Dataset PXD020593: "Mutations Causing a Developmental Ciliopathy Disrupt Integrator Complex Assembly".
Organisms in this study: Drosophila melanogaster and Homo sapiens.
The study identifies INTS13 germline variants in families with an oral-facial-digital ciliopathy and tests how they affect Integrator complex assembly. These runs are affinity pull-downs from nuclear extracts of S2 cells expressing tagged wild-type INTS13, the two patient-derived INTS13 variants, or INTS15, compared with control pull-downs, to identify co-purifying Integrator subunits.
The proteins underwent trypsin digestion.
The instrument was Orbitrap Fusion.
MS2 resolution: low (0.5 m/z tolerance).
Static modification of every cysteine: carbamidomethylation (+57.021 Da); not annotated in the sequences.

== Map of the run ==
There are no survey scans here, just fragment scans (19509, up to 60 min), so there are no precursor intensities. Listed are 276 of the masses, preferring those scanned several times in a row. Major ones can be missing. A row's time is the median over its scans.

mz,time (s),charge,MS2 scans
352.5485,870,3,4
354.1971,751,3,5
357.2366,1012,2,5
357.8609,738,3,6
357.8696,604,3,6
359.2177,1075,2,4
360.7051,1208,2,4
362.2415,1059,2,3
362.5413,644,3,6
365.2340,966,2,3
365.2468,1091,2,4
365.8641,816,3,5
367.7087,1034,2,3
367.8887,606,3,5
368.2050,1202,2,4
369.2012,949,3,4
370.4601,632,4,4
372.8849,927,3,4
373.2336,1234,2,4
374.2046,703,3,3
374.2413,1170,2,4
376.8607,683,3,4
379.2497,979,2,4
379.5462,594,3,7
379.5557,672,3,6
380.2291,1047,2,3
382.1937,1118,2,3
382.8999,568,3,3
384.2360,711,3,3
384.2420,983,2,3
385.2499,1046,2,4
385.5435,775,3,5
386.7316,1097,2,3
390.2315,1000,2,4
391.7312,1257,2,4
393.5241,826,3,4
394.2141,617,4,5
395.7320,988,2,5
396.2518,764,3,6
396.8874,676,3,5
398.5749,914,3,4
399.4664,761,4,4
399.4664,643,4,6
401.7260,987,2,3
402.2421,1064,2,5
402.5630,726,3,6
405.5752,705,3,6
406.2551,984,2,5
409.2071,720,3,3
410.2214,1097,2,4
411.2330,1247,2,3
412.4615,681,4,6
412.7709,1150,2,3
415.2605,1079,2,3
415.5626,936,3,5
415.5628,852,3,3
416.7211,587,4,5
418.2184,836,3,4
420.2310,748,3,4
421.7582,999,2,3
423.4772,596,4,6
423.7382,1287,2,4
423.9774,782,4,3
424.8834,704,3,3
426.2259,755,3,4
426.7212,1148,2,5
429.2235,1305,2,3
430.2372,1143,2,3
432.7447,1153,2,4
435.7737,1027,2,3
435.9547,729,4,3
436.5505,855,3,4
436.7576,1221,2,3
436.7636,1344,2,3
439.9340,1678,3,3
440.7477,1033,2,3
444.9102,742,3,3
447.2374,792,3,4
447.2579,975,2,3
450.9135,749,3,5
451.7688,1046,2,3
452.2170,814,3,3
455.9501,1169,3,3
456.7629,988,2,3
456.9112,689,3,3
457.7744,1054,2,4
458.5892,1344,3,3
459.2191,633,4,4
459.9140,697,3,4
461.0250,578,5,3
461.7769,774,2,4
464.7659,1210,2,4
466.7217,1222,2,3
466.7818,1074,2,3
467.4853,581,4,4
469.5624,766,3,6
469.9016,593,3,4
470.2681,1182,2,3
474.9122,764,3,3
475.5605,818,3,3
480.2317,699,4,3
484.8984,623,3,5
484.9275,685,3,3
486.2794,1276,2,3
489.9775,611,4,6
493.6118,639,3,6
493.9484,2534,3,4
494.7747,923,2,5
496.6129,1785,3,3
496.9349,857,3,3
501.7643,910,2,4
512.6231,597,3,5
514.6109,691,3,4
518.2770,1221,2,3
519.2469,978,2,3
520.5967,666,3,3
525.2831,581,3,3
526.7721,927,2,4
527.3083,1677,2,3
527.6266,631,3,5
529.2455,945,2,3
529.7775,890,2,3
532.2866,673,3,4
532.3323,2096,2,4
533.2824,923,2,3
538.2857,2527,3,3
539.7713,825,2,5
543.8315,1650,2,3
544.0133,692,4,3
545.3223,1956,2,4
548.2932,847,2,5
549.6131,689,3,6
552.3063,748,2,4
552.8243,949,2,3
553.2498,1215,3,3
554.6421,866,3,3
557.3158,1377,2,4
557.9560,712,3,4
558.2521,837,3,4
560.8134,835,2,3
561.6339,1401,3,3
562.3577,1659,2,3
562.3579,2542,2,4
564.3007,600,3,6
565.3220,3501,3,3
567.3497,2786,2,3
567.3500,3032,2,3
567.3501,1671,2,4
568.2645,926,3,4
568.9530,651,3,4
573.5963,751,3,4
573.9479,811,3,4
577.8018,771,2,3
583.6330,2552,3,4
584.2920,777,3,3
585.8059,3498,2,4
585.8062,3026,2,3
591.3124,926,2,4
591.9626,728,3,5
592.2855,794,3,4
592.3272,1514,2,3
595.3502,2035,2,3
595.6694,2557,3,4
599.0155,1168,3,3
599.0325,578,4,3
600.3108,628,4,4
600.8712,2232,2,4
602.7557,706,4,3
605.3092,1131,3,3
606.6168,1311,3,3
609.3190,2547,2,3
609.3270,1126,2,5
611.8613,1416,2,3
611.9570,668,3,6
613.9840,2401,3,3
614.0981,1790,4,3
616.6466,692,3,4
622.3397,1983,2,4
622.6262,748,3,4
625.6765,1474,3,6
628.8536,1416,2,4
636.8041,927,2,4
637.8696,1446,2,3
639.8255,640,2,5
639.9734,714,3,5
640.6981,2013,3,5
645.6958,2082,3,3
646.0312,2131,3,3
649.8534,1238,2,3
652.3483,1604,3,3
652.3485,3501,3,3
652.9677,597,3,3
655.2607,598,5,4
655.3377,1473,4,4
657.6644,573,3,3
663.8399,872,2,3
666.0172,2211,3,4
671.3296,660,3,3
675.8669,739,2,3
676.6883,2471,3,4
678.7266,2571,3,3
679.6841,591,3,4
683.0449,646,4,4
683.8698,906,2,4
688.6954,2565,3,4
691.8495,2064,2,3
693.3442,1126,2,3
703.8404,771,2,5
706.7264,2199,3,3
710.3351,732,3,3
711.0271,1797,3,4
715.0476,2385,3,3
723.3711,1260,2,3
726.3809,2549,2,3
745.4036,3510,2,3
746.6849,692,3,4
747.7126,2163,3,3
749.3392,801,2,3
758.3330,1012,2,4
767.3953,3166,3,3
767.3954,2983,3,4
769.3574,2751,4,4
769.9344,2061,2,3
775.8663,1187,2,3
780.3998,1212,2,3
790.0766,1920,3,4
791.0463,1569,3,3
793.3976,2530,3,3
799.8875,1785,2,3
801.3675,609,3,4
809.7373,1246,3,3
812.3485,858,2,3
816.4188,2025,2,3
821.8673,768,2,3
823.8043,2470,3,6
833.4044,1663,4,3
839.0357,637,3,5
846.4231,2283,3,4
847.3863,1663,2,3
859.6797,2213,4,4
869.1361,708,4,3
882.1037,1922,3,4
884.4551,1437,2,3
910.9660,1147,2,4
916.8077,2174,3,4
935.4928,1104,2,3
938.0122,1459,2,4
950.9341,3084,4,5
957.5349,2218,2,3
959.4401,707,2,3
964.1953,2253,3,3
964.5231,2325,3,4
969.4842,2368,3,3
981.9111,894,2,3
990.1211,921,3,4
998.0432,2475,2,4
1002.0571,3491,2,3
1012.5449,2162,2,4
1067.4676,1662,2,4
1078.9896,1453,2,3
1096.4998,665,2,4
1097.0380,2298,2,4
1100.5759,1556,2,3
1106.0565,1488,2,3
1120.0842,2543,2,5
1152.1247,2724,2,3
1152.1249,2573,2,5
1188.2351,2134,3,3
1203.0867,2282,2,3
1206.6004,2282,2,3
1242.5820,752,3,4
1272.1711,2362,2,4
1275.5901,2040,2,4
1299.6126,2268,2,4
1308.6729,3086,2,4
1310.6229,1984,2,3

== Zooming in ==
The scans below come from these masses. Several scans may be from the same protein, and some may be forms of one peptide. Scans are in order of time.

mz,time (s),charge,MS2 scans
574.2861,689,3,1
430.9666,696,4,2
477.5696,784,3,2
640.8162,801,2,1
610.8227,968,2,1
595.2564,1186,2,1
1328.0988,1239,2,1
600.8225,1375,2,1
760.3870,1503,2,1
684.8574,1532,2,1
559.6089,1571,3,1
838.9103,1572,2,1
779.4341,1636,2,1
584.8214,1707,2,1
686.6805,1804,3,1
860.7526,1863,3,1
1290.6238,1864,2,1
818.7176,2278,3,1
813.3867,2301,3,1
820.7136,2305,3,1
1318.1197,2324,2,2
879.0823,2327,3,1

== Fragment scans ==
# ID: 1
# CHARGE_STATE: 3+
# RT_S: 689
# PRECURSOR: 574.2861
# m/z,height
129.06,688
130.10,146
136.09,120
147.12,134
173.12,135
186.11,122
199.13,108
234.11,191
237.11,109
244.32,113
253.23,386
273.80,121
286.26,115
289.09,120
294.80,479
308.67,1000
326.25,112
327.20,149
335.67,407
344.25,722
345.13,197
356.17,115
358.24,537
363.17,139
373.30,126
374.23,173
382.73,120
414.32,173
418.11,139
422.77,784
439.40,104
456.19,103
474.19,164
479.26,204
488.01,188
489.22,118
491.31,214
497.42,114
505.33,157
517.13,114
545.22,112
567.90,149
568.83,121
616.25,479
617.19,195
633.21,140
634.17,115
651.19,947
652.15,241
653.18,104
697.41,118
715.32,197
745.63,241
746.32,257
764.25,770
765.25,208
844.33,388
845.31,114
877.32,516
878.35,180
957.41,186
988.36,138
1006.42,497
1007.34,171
Candidate: VHHNQVEIICQESK
Assignment confidence: 99%
Protein: Kinesin-like protein Klp61F (Klp61F, P46863, Drosophila melanogaster)
What each peak is: y1-18 129.06; y1 147.12; y2 234.11; b2 237.11; b5^2 308.67; y5^2 326.25; b6^2 358.24; y3 363.17; y6^2 382.73; b7^2 422.77; y7^2 439.40; y4-17 474.19; b8^2 479.26; y4 491.31; b5 616.25; y5-18 633.21; y5 651.19; y5 isotope 652.15; b6 715.32; y6-18 746.32; y6 764.25; y6 isotope 765.25; b7 844.33; b7 isotope 845.31; y7 877.32; y7 isotope 878.35; b8 957.41; y8 1006.42; y8 isotope 1007.34

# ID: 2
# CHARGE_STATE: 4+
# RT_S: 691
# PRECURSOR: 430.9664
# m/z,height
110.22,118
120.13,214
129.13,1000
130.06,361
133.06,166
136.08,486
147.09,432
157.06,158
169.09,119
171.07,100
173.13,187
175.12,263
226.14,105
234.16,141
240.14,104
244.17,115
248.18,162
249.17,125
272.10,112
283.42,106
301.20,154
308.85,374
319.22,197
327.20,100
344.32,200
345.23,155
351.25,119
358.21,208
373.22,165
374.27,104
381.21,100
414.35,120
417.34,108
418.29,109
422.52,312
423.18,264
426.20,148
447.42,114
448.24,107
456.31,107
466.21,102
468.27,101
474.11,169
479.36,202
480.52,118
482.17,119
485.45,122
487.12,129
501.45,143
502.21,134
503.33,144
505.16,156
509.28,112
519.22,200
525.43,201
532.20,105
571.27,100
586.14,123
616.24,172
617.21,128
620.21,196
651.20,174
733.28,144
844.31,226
The same neutral mass as scan 1, in a different charge state and at about the same time. Recurring here: that scan's b5, b5^2, b7, b7^2, b8^2, y1, y2 and y5.
Candidate: VHHNQVEIICQESK
Assignment confidence: 99%
Protein: Kinesin-like protein Klp61F (Klp61F, P46863, Drosophila melanogaster)
What each peak is: y1-18 129.13; y1 147.09; y2 234.16; b5^2 308.85; b7^2 422.52; b8^2 479.36; b5 616.24; y5 651.20; b7 844.31

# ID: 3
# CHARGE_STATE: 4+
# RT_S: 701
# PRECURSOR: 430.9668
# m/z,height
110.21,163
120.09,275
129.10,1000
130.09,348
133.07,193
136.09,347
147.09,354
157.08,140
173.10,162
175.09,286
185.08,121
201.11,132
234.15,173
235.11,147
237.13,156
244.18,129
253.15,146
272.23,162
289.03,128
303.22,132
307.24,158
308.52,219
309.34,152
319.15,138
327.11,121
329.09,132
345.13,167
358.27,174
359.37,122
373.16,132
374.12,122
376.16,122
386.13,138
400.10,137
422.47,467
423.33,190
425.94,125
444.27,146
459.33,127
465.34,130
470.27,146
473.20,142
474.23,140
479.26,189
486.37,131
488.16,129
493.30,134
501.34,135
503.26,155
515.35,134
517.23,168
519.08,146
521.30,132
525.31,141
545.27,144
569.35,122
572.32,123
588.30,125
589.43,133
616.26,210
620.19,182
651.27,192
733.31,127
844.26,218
Same precursor as scan 2 and at about the same time. Shared peaks include scan 2's b5, b7^2, b8^2, y1, y2 and y5.
Candidate: VHHNQVEIICQESK
Assignment confidence: 99%
Protein: Kinesin-like protein Klp61F (Klp61F, P46863, Drosophila melanogaster)
What each peak is: y1-18 129.10; y1 147.09; y2 234.15; b2 237.13; y3-18 345.13; b7^2 422.47; b8-18^2 or b4-18 470.27; y4-18 473.20; b8^2 479.26; b4 488.16; a5 588.30; b5 616.26; y5 651.27

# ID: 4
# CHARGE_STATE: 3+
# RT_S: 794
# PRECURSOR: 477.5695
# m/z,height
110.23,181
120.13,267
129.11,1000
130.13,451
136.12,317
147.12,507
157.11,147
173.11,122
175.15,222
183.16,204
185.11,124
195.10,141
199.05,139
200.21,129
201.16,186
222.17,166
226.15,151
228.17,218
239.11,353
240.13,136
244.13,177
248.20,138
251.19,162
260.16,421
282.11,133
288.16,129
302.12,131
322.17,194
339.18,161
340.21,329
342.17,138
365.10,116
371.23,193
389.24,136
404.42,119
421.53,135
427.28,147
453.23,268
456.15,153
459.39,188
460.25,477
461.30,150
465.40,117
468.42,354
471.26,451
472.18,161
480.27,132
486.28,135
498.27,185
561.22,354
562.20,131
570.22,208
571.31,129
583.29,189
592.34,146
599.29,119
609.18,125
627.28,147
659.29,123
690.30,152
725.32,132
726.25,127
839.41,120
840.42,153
Candidate: THTMVGNETAELK
Assignment confidence: 99%
Protein: Kinesin-like protein Klp61F (Klp61F, P46863, Drosophila melanogaster)
What each peak is: b2^2 120.13; y1-18 129.11; y1 147.12; b2 239.11; y2 260.16; b3-18 322.17; b3 340.21; b7^2 or y3-18 371.23; y3 389.24; y4 460.25; y4 isotope 461.30; b4 471.26; b4 isotope 472.18; b9^2 486.28; y5 561.22; y5 isotope 562.20; b5 570.22; b6 627.28; y6 690.30

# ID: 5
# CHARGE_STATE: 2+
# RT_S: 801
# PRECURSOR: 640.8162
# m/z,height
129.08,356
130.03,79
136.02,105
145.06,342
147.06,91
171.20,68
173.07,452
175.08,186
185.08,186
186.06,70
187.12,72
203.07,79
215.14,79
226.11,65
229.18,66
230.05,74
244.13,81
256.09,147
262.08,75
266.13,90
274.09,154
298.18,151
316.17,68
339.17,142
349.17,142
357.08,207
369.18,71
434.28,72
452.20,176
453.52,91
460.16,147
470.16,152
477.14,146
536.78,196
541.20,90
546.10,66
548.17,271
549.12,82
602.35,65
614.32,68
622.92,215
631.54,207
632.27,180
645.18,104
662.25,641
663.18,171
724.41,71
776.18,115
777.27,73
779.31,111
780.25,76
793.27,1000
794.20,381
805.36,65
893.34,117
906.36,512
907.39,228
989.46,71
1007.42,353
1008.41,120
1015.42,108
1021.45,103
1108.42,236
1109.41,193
Candidate: TATTLMNAQSSR
Assignment confidence: 99%
Protein: Kinesin-like protein Klp61F (Klp61F, P46863, Drosophila melanogaster)
What each peak is: a2 145.06; b2 173.07; y1 175.08; y2-18 244.13; b3-18 256.09; y2 262.08; b3 274.09; y3 349.17; b4-18 357.08; y4-17 or a5 460.16; b5-18 470.16; y4 477.14; y5 548.17; y5 isotope 549.12; y6 662.25; y6 isotope 663.18; y7 793.27; y7 isotope 794.20; y8 906.36; y8 isotope 907.39; y9-18 989.46; y9 1007.42; y9 isotope 1008.41; y10 1108.42; y10 isotope 1109.41

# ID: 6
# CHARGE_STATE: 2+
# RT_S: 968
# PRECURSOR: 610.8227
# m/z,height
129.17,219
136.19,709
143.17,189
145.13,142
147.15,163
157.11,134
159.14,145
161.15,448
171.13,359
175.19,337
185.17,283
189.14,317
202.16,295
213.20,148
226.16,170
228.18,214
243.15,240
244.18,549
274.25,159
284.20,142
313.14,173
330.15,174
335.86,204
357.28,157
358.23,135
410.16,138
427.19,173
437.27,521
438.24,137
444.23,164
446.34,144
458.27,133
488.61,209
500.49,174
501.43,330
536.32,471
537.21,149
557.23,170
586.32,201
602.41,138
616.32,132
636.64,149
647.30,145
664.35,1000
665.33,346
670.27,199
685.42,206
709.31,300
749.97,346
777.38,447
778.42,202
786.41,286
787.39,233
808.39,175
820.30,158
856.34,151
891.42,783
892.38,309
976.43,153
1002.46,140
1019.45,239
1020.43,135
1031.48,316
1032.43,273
Candidate: SNQNIQVYVR
Assignment confidence: 99%
Protein: Kinesin-like protein Klp61F (Klp61F, P46863, Drosophila melanogaster)
What each peak is: Imm-Y 136.19; y1-18 157.11; y1 175.19; b2-17 185.17; b2 202.16; y2 274.25; b3-17 313.14; b3 330.15; b4-17 427.19; y3 437.27; y3 isotope 438.24; b4 444.23; y7^2 446.34; y4 536.32; y4 isotope 537.21; b5 557.23; y5-17 647.30; y5 664.35; y5 isotope 665.33; b6 685.42; y6 777.38; y6 isotope 778.42; y7 891.42; y7 isotope 892.38; y8 1019.45; y8 isotope 1020.43

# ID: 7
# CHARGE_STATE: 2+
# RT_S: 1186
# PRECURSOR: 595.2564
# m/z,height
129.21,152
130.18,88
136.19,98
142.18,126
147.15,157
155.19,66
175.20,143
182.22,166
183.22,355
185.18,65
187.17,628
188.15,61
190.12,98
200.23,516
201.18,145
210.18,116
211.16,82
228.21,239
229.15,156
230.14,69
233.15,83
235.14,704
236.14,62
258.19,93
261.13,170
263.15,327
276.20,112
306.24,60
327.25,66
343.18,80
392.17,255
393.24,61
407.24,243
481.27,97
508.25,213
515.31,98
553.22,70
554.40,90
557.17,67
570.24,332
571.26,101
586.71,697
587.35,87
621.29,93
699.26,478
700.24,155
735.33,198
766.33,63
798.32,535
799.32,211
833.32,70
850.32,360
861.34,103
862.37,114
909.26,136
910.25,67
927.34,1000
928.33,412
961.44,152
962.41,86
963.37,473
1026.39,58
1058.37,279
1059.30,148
Candidate: MMEVEYTMR
Assignment confidence: 99%
Protein: Kinesin-like protein Klp61F (Klp61F, P46863, Drosophila melanogaster)
What each peak is: Imm-Y 136.19; y1 175.20; a2 235.14; b2 263.15; y2 306.24; b3 392.17; b3 isotope 393.24; y3 407.24; y4-17 553.22; y4 570.24; y4 isotope 571.26; y5 699.26; y5 isotope 700.24; b6-17 766.33; y6 798.32; y6 isotope 799.32; y7 927.34; y7 isotope 928.33; y8 1058.37; y8 isotope 1059.30

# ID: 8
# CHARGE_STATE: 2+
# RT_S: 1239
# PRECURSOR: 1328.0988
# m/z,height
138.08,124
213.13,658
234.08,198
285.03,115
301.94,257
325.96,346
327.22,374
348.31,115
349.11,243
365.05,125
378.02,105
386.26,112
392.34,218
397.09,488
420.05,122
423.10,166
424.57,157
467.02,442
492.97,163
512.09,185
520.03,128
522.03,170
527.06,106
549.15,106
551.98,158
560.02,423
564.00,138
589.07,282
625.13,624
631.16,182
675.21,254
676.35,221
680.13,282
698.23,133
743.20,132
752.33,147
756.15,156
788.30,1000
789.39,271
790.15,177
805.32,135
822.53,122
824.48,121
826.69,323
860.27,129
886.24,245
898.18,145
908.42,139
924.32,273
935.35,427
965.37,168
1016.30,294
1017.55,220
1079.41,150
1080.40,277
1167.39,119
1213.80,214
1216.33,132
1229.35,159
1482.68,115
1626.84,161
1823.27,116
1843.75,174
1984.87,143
Candidate: IDPDLAYPCTSGQANTSTGAAADGSSK
Assignment confidence: 90%
Protein: FI16743p1 (Dmel\CG8490, A1Z8X0, Drosophila melanogaster)
What each peak is: y2 234.08; b3 325.96; y4 378.02; b4-18 423.10; y5 492.97; y6 564.00; b6 625.13; b7 788.30; b7 isotope 789.39; y25^2 1213.80

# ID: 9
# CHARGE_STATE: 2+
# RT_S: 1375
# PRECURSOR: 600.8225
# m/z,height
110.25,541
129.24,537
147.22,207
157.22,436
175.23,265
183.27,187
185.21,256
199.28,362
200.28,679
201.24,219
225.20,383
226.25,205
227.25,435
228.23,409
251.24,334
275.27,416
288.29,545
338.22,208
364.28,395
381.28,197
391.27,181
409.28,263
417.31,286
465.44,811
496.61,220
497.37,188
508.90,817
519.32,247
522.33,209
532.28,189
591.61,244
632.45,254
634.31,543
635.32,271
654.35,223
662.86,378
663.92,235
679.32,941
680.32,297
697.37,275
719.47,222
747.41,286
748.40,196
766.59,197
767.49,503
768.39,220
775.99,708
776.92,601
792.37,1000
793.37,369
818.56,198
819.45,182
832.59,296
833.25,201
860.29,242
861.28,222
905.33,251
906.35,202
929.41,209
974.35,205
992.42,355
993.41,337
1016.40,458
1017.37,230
Candidate: ALSHLFDELR
Assignment confidence: 99%
Protein: Kinesin-like protein Klp61F (Klp61F, P46863, Drosophila melanogaster)
What each peak is: Imm-H 110.25; a2 or y1-18 157.22; y1 175.23; b2 185.21; y2 288.29; a4 381.28; b4-18 391.27; b4 409.28; y3 417.31; y7^2 465.44; y8^2 508.90; b5 522.33; y4 532.28; precursor-18^2 591.61; y5 679.32; y5 isotope 680.32; y6 792.37; y6 isotope 793.37; y7 929.41; y8 1016.40; y8 isotope 1017.37

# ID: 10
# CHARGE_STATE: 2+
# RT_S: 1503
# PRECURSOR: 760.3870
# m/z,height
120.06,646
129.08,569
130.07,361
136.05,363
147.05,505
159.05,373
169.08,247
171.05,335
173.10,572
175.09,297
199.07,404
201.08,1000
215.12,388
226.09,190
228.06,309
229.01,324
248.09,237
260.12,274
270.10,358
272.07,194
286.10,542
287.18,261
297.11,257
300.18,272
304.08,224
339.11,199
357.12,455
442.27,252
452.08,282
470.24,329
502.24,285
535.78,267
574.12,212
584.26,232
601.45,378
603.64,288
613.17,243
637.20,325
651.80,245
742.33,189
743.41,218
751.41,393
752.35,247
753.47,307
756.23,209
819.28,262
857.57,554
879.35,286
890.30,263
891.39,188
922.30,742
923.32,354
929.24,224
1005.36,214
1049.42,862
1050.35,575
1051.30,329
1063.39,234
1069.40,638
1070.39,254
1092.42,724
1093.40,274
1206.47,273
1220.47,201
Candidate: SLVQSDEMQELIK
Assignment confidence: 99%
Protein: FI16743p1 (Dmel\CG8490, A1Z8X0, Drosophila melanogaster)
What each peak is: y1-18 129.08; y1 147.05; a2 173.10; b2 201.08; y2 260.12; a3 272.07; b3 300.18; y4 502.24; b6-17 or y5-17 613.17; b7-17 742.33; y6-18 743.41; precursor-18^2 751.41; b8 or y7 890.30; y8 1005.36; y9 1092.42; y9 isotope 1093.40; y10 1220.47

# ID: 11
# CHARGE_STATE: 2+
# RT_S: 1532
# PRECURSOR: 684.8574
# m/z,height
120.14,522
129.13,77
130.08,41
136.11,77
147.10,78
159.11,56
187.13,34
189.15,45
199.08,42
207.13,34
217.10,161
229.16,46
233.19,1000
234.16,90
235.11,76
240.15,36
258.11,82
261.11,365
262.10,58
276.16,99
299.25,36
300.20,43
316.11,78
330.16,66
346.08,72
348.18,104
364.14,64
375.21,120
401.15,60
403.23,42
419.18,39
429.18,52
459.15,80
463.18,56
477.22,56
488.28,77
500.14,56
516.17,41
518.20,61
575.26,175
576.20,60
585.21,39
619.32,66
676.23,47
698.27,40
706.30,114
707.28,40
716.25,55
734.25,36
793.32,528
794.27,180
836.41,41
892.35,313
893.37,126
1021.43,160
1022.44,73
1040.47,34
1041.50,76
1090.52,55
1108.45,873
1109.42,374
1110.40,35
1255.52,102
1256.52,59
Candidate: IFSEVSMSLVEK
Assignment confidence: 99%
Protein: Kinesin-like protein Klp61F (Klp61F, P46863, Drosophila melanogaster)
What each peak is: Imm-F 120.14; y1-18 129.13; y1 147.10; a2 233.19; y2-18 258.11; b2 261.11; y2 276.16; b3-18 330.16; b3 348.18; y3 375.21; b4-18 459.15; b4 477.22; y4 488.28; y5 575.26; b5 576.20; y6 706.30; y6 isotope 707.28; y7 793.32; y8 892.35; y8 isotope 893.37; y9 1021.43; y9 isotope 1022.44; y10-18 1090.52; y10 1108.45; y10 isotope 1109.42; y11 1255.52; y11 isotope 1256.52

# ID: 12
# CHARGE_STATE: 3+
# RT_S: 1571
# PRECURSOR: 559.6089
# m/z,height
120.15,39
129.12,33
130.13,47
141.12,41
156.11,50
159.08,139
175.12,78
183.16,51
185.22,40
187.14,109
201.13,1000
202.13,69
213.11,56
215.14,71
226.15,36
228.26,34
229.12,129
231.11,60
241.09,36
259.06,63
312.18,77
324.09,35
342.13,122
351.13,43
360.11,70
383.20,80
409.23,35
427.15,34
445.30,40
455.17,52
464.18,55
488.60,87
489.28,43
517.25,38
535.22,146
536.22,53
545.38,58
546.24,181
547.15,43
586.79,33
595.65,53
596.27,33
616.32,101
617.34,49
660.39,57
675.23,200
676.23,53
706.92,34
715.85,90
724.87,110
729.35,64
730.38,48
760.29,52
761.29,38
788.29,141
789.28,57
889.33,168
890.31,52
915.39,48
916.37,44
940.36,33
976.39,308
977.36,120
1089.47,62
Candidate: DIEETLSTLEYAHR
Assignment confidence: 99%
Protein: Kinesin-like protein Klp61F (Klp61F, P46863, Drosophila melanogaster)
What each peak is: y1 175.12; a2 201.13; b2 229.12; y2 312.18; y3 383.20; y8^2 488.60; y9^2 545.38; y4 546.24; y4 isotope 547.15; y10^2 595.65; y11^2 660.39; y5 675.23; y5 isotope 676.23; y12-18^2 715.85; y12^2 724.87; y6 or b7 788.29; y7 or b8 889.33; y8 976.39; y8 isotope 977.36; y9 1089.47

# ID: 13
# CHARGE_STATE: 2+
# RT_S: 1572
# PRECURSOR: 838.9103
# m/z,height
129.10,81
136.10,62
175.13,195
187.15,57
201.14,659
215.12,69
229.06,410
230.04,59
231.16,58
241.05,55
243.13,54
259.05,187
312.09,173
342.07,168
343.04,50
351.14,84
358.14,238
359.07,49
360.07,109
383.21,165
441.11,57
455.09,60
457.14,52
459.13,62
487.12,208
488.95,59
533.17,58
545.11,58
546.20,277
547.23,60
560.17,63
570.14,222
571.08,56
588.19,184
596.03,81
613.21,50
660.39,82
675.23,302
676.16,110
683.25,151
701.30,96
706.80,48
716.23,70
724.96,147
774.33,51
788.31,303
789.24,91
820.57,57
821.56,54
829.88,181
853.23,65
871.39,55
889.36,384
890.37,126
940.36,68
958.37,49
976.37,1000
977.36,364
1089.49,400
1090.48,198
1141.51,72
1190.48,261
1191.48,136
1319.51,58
Same neutral mass as scan 12, at another charge and at about the same time. The peaks in common include that scan's y4, y5, y8, y9, y9^2, y10^2, y11^2 and y12^2.
Candidate: DIEETLSTLEYAHR
Assignment confidence: 99%
Protein: Kinesin-like protein Klp61F (Klp61F, P46863, Drosophila melanogaster)
What each peak is: Imm-Y 136.10; y1 175.13; a2 201.14; b2 229.06; y2 312.09; b3 358.14; b3 isotope 359.07; y3 383.21; a4 459.13; b4 487.12; y9^2 545.11; y4 546.20; y4 isotope 547.23; a5 560.17; b5-18 570.14; b5-18 isotope 571.08; b5 588.19; y10^2 596.03; y11^2 660.39; y5 675.23; y5 isotope 676.16; b6-18 683.25; b6 701.30; y12^2 724.96; y6 or b7 788.31; precursor-18^2 829.88; y7 889.36; y7 isotope 890.37; y8-18 958.37; y8 976.37; y8 isotope 977.36; y9 1089.49; y9 isotope 1090.48; y10 1190.48; y10 isotope 1191.48; y11 1319.51

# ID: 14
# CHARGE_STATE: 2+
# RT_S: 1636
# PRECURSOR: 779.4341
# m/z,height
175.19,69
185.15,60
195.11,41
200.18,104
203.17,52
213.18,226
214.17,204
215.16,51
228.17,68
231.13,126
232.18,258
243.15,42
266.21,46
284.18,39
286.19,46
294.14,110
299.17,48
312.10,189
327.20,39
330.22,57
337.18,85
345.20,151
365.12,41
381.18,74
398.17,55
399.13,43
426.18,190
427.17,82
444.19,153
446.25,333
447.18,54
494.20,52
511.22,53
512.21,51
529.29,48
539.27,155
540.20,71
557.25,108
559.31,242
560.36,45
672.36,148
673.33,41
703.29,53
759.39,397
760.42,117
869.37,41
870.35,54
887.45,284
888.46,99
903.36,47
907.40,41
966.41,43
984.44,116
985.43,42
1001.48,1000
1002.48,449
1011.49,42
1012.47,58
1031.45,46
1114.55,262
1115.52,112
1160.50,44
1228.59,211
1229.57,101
Candidate: ETVNINQSLLTLGR
Assignment confidence: 99%
Protein: Kinesin-like protein Klp61F (Klp61F, P46863, Drosophila melanogaster)
What each peak is: y1 175.19; a2 203.17; b2-18 213.18; b2 231.13; y2 232.18; b3-18 312.10; y3-18 327.20; b3 330.22; y3 345.20; b4-18 426.18; b4 444.19; y4 446.25; y4 isotope 447.18; a5 529.29; b5-18 539.27; b5 557.25; y5 559.31; y5 isotope 560.36; y6 672.36; y6 isotope 673.33; y7 759.39; y7 isotope 760.42; b8-17 869.37; y8 887.45; y8 isotope 888.46; y9-17 984.44; y9-17 isotope 985.43; y9 1001.48; y9 isotope 1002.48; y10 1114.55; y10 isotope 1115.52; y11 1228.59; y11 isotope 1229.57

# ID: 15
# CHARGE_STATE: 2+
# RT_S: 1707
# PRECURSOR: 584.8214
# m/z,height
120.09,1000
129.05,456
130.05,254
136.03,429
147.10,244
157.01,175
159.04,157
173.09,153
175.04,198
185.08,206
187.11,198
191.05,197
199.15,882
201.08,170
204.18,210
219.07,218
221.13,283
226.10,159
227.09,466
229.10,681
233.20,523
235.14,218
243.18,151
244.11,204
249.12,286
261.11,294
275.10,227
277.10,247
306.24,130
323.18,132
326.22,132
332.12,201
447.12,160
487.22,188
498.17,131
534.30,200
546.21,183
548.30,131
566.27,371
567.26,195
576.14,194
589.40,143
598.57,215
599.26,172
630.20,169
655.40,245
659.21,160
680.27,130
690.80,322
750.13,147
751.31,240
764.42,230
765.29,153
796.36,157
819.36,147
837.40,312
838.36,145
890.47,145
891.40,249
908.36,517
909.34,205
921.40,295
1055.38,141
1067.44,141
Candidate: LFASDSLFLR
Assignment confidence: 99%
Protein: LD22649p (red, Q961C8, Drosophila melanogaster)
What each peak is: Imm-F 120.09; y1-18 157.01; y1 175.04; a2 233.20; b2-18 243.18; b2 261.11; b3 332.12; b5 534.30; y4 548.30; y7-18 819.36; y7 837.40; y7 isotope 838.36; y8-18 890.47; y8-17 891.40; y8 908.36; y8 isotope 909.34; y9 1055.38

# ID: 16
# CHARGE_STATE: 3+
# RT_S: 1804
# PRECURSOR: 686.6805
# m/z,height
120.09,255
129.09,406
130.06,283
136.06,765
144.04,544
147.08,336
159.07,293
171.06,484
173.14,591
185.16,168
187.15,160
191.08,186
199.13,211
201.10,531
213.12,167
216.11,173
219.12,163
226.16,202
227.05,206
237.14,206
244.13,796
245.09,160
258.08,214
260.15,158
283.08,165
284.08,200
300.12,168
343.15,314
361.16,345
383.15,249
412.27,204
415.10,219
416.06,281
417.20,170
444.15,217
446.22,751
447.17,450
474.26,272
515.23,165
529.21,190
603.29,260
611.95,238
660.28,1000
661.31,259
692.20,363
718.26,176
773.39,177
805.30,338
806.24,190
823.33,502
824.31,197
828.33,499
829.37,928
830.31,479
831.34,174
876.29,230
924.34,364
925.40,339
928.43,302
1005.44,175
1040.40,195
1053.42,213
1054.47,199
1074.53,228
Candidate: DKN[Deamidated]GIYLAEETYGEITLK
Assignment confidence: 95%
Protein: Kinesin-like protein Klp61F (Klp61F, P46863, Drosophila melanogaster)
What each peak is: y1-18 129.09; Imm-Y 136.06; y1 147.08; a2 216.11; b2-17 227.05; b2 244.13; y2 260.15; y3 361.16; y7^2 412.27; b4 416.06; y4 474.26; b5 529.21; y5 603.29; y6 660.28; y6 isotope 661.31; b6 692.20; b7 805.30; b7 isotope 806.24; y7 823.33; y7 isotope 824.31; b8 876.29; y8 924.34; b9 1005.44; y9 1053.42

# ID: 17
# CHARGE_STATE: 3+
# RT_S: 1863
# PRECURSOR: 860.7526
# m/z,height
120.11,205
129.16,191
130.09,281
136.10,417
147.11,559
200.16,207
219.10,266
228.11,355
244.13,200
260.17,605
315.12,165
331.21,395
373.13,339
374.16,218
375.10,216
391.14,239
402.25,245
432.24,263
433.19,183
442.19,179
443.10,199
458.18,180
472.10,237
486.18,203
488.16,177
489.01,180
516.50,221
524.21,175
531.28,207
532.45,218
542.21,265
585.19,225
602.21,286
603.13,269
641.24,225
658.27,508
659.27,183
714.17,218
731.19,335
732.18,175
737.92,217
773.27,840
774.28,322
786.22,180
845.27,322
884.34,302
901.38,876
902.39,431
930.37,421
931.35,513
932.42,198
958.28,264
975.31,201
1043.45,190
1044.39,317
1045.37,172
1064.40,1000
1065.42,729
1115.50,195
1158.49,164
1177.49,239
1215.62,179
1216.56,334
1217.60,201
Candidate: MQDNLEMIGGSLNLYQDQQAALK
Assignment confidence: 99%
Protein: Kinesin-like protein Klp61F (Klp61F, P46863, Drosophila melanogaster)
What each peak is: Imm-Y 136.10; y1 147.11; y2 260.17; y3 331.21; y4 402.25; b4-17 472.10; b4 489.01; b5-17 585.19; b5 602.21; y6 658.27; y6 isotope 659.27; b6-17 714.17; b6 731.19; b6 isotope 732.18; y7 773.27; y7 isotope 774.28; b7-17 845.27; y8-17 884.34; y8 901.38; y8 isotope 902.39; b8-17 958.28; b8 975.31; y9 1064.40; y9 isotope 1065.42; y10 1177.49

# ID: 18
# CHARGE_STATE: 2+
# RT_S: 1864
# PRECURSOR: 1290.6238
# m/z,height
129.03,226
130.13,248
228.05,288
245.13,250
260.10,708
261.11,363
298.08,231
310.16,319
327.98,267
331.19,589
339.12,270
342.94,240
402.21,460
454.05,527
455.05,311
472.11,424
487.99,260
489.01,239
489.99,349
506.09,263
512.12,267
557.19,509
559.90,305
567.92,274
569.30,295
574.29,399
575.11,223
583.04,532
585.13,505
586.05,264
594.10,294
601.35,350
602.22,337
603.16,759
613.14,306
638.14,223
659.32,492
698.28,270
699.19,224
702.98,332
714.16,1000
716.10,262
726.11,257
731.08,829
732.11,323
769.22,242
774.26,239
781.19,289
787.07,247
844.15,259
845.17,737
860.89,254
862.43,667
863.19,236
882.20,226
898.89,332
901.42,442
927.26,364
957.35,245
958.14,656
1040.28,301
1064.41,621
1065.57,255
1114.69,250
The same neutral mass as scan 17, at another charge and at about the same time. The peaks in common include that scan's y3, y4, y8 and y9.
Candidate: MQDNLEMIGGSLNLYQDQQAALK
Assignment confidence: 90%
Protein: Kinesin-like protein Klp61F (Klp61F, P46863, Drosophila melanogaster)
What each peak is: y1-18 129.03; y1-17 130.13; y2 or b2 260.10; y3 331.19; y4 402.21; b4-17 472.11; y12^2 702.98; b7 862.43; y8 901.42; b8-18 957.35; y9 1064.41; y9 isotope 1065.57

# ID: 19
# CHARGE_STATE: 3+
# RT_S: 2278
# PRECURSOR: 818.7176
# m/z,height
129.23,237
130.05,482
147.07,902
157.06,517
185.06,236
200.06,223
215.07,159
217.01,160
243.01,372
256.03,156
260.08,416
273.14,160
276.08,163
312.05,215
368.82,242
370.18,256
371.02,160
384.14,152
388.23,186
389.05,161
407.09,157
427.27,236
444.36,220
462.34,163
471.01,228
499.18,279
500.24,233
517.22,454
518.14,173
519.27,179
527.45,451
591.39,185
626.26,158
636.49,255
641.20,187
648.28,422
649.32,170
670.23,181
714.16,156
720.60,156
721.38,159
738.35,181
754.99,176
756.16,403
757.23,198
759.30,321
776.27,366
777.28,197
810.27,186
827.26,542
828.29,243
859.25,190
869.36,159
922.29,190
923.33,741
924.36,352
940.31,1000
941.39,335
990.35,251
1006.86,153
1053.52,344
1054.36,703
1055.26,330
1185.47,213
Candidate: ALAQQEDALLESMMM[Oxidation]QMEQIK
Assignment confidence: 95%
Protein: Kinesin-like protein Klp61F (Klp61F, P46863, Drosophila melanogaster)
What each peak is: y1 147.07; a2 157.06; b2 185.06; b3 256.03; y2 260.08; y3-18 370.18; b4 384.14; y3 388.23; y7^2 462.34; y4-18 499.18; y4 517.22; y4 isotope 518.14; b10^2 527.45; b12-18^2 626.26; b6 641.20; y5 648.28; y5 isotope 649.32; b7 756.16; b7 isotope 757.23; y6-17 759.30; y6 776.27; y6 isotope 777.28; b8-17 810.27; b8 827.26; b8 isotope 828.29; b9-18 922.29; y7 923.33; y7 isotope 924.36; b9 940.31; b9 isotope 941.39; b10 1053.52; y8 1054.36; y8 isotope 1055.26; y9 1185.47

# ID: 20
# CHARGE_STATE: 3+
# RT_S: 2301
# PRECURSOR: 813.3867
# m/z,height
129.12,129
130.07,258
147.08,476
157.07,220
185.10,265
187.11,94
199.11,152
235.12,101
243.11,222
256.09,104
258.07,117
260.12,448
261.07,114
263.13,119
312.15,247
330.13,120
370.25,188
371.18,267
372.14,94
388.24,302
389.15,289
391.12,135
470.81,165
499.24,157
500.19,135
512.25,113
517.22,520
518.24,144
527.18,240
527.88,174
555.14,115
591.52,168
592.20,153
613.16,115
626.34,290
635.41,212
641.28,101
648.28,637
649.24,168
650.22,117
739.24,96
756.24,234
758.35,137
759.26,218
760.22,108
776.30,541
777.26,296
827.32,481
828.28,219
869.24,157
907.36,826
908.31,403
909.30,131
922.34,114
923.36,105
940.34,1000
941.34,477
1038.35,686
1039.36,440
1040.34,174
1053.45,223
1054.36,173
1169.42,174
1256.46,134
Relative to scan 19, the neutral mass is about 15.99 Da lighter. Recurring here: that scan's b10, b10^2, y1, y2, y3, y4, y5 and y6. Moved by the same mass: that scan's y7 to 907.36, y8 to 1038.35, y9 to 1169.42.
Candidate: ALAQQEDALLESMMMQMEQIK
Assignment confidence: 99%
Protein: Kinesin-like protein Klp61F (Klp61F, P46863, Drosophila melanogaster)
What each peak is: y1 147.08; a2 157.07; b2 185.10; y2-17 243.11; b3 256.09; y2 260.12; y3-17 371.18; y3-17 isotope 372.14; y3 388.24; y4-18 499.24; b5 512.25; y4 517.22; y4 isotope 518.24; b10^2 527.18; b11^2 592.20; b12-18^2 626.34; b12^2 635.41; b6 641.28; y5 648.28; y5 isotope 649.24; b7-17 739.24; b7 756.24; y6-18 758.35; y6-17 759.26; y6-17 isotope 760.22; y6 776.30; y6 isotope 777.26; b8 827.32; b8 isotope 828.28; y7 907.36; y7 isotope 908.31; b9-18 922.34; b9 940.34; b9 isotope 941.34; y8 1038.35; y8 isotope 1039.36; b10 1053.45; b10 isotope 1054.36; y9 1169.42; y10 1256.46

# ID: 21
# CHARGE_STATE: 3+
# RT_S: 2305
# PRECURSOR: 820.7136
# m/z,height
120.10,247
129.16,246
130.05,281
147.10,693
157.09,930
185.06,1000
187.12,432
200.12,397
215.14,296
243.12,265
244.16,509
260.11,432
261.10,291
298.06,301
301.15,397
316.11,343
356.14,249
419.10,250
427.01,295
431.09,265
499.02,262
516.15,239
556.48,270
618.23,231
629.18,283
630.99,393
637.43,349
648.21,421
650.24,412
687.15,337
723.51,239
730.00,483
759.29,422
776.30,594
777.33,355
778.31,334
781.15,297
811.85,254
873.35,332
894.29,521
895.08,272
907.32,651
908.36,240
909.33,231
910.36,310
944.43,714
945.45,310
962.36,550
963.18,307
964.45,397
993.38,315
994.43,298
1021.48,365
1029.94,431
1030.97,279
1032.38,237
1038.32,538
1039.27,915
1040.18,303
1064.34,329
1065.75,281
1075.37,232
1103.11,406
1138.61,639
Against scan 20, the neutral mass is about 21.98 Da heavier. The peaks in common include that scan's b2, y1, y2, y5, y6, y7 and y8. Moved by the same mass: scan 20's b9 to 962.36, b10 to 1075.37.
Candidate: ALAQQEDALLESMMMQMEQIK with a sodium ion in place of a proton (+21.982 Da) (unlocalised)
Assignment confidence: 90%
Protein: Kinesin-like protein Klp61F (Klp61F, P46863, Drosophila melanogaster)
What each peak is: y1-17 130.05; y1 147.10; a2 157.09; b2 185.06; y2-17 243.12; y2 260.11; a4 356.14; y10^2 629.18; b12-18^2 637.43; y5 648.21; y6 776.30; y7 907.32; y7 isotope 908.36; y15^2 910.36; b9 962.36; b9 isotope 963.18; y8 1038.32; y17^2 1039.27; b10 1075.37; y18^2 1103.11; y19^2 1138.61

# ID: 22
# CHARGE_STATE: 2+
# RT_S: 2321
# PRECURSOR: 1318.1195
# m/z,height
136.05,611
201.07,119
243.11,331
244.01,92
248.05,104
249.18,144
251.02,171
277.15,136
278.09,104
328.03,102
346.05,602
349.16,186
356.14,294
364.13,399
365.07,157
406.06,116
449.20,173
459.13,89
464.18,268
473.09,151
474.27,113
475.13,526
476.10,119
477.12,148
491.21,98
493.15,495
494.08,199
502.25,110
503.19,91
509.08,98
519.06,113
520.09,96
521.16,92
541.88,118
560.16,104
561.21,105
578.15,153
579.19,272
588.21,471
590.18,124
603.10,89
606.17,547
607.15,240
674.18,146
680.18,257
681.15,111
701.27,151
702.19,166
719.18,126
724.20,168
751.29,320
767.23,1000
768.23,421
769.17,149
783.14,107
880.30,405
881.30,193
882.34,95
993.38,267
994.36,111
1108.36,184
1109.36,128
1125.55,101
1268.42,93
Candidate: ISYLELYNEELCDLLSTDDTTK
Assignment confidence: 99%
Protein: Kinesin-like protein Klp61F (Klp61F, P46863, Drosophila melanogaster)
What each peak is: Imm-Y 136.05; b2 201.07; y2 248.05; b3-18 346.05; y3 349.16; b3 364.13; a4 449.20; b4-18 459.13; y4 464.18; b4 477.12; a5 578.15; y5 579.19; b5-18 588.21; b5 606.17; b5 isotope 607.15; y6 680.18; y6 isotope 681.15; b6-18 701.27; b6 719.18; y7 767.23; y7 isotope 768.23; y8 880.30; y8 isotope 881.30; b7 882.34; y9 993.38; y9 isotope 994.36; y10 or b9-17 1108.36; b9 1125.55; y11 1268.42

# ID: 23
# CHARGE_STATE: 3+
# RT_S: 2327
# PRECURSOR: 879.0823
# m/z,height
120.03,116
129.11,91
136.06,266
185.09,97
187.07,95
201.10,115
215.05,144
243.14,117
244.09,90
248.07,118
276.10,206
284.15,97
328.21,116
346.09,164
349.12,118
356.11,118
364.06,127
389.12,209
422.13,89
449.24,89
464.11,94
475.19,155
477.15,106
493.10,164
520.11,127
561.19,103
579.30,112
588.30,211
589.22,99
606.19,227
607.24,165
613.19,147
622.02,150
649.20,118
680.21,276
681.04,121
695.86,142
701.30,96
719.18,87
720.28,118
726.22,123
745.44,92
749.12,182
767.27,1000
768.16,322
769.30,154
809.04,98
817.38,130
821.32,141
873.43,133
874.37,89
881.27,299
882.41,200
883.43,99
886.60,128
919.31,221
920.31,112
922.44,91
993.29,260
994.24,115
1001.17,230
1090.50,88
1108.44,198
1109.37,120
The same neutral mass as scan 22, at another charge and at about the same time. The peaks in common include that scan's b5, y2, y3, y4, y5, y6, y7 and y9.
Candidate: ISYLELYNEELCDLLSTDDTTK
Assignment confidence: 99%
Protein: Kinesin-like protein Klp61F (Klp61F, P46863, Drosophila melanogaster)
What each peak is: Imm-Y 136.06; b2 201.10; y2 248.07; b3-18 346.09; y3 349.12; b3 364.06; a4 449.24; y4 464.11; b4 477.15; y5-18 561.19; y5 579.30; b5 606.19; y6 680.21; y6 isotope 681.04; b6-18 701.30; y7 767.27; y7 isotope 768.16; y9 993.29; y9 isotope 994.24; y10 1108.44; y10 isotope 1109.37

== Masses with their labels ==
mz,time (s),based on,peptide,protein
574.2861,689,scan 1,VHHNQVEIICQESK,Klp61F
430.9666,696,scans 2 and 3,VHHNQVEIICQESK,Klp61F
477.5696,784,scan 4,THTMVGNETAELK,Klp61F
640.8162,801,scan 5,TATTLMNAQSSR,Klp61F
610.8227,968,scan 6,SNQNIQVYVR,Klp61F
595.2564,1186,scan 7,MMEVEYTMR,Klp61F
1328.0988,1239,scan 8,IDPDLAYPCTSGQANTSTGAAADGSSK,FI16743p1 (A1Z8X0)
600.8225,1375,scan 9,ALSHLFDELR,Klp61F
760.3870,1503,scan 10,SLVQSDEMQELIK,FI16743p1 (A1Z8X0)
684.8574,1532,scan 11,IFSEVSMSLVEK,Klp61F
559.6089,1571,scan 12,DIEETLSTLEYAHR,Klp61F
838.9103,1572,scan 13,DIEETLSTLEYAHR,Klp61F
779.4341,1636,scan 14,ETVNINQSLLTLGR,Klp61F
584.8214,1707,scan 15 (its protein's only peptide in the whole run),LFASDSLFLR,red (rests on one peptide)
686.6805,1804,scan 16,DKN[Deamidated]GIYLAEETYGEITLK,Klp61F
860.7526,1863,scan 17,MQDNLEMIGGSLNLYQDQQAALK,Klp61F
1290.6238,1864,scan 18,MQDNLEMIGGSLNLYQDQQAALK,Klp61F
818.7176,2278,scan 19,ALAQQEDALLESMMM[Oxidation]QMEQIK,Klp61F
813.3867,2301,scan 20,ALAQQEDALLESMMMQMEQIK,Klp61F
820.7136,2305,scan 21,ALAQQEDALLESMMMQMEQIK with a sodium ion in place of a proton (+21.982 Da) (unlocalised),Klp61F
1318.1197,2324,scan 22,ISYLELYNEELCDLLSTDDTTK,Klp61F
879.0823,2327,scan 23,ISYLELYNEELCDLLSTDDTTK,Klp61F

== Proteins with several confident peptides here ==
- Scans 1, 2, 3, 4, 5, 6, 7, 9, 11, 12, 13, 14, 16, 17, 18, 19, 20, 21, 22 and 23: 13 peptides of Kinesin-like protein Klp61F (Klp61F, P46863, Drosophila melanogaster). These scans cover residues 16-25, 110-122, 137-177, 219-230, 281-294, 339-352, 391-408, 436-447, 542-564, 717-737 and 835-848 of its 1066 residues.
- Scans 8 and 10: 2 peptides of FI16743p1 (Dmel\CG8490, A1Z8X0, Drosophila melanogaster). These scans cover residues 37-63 and 123-135 of its 211 residues.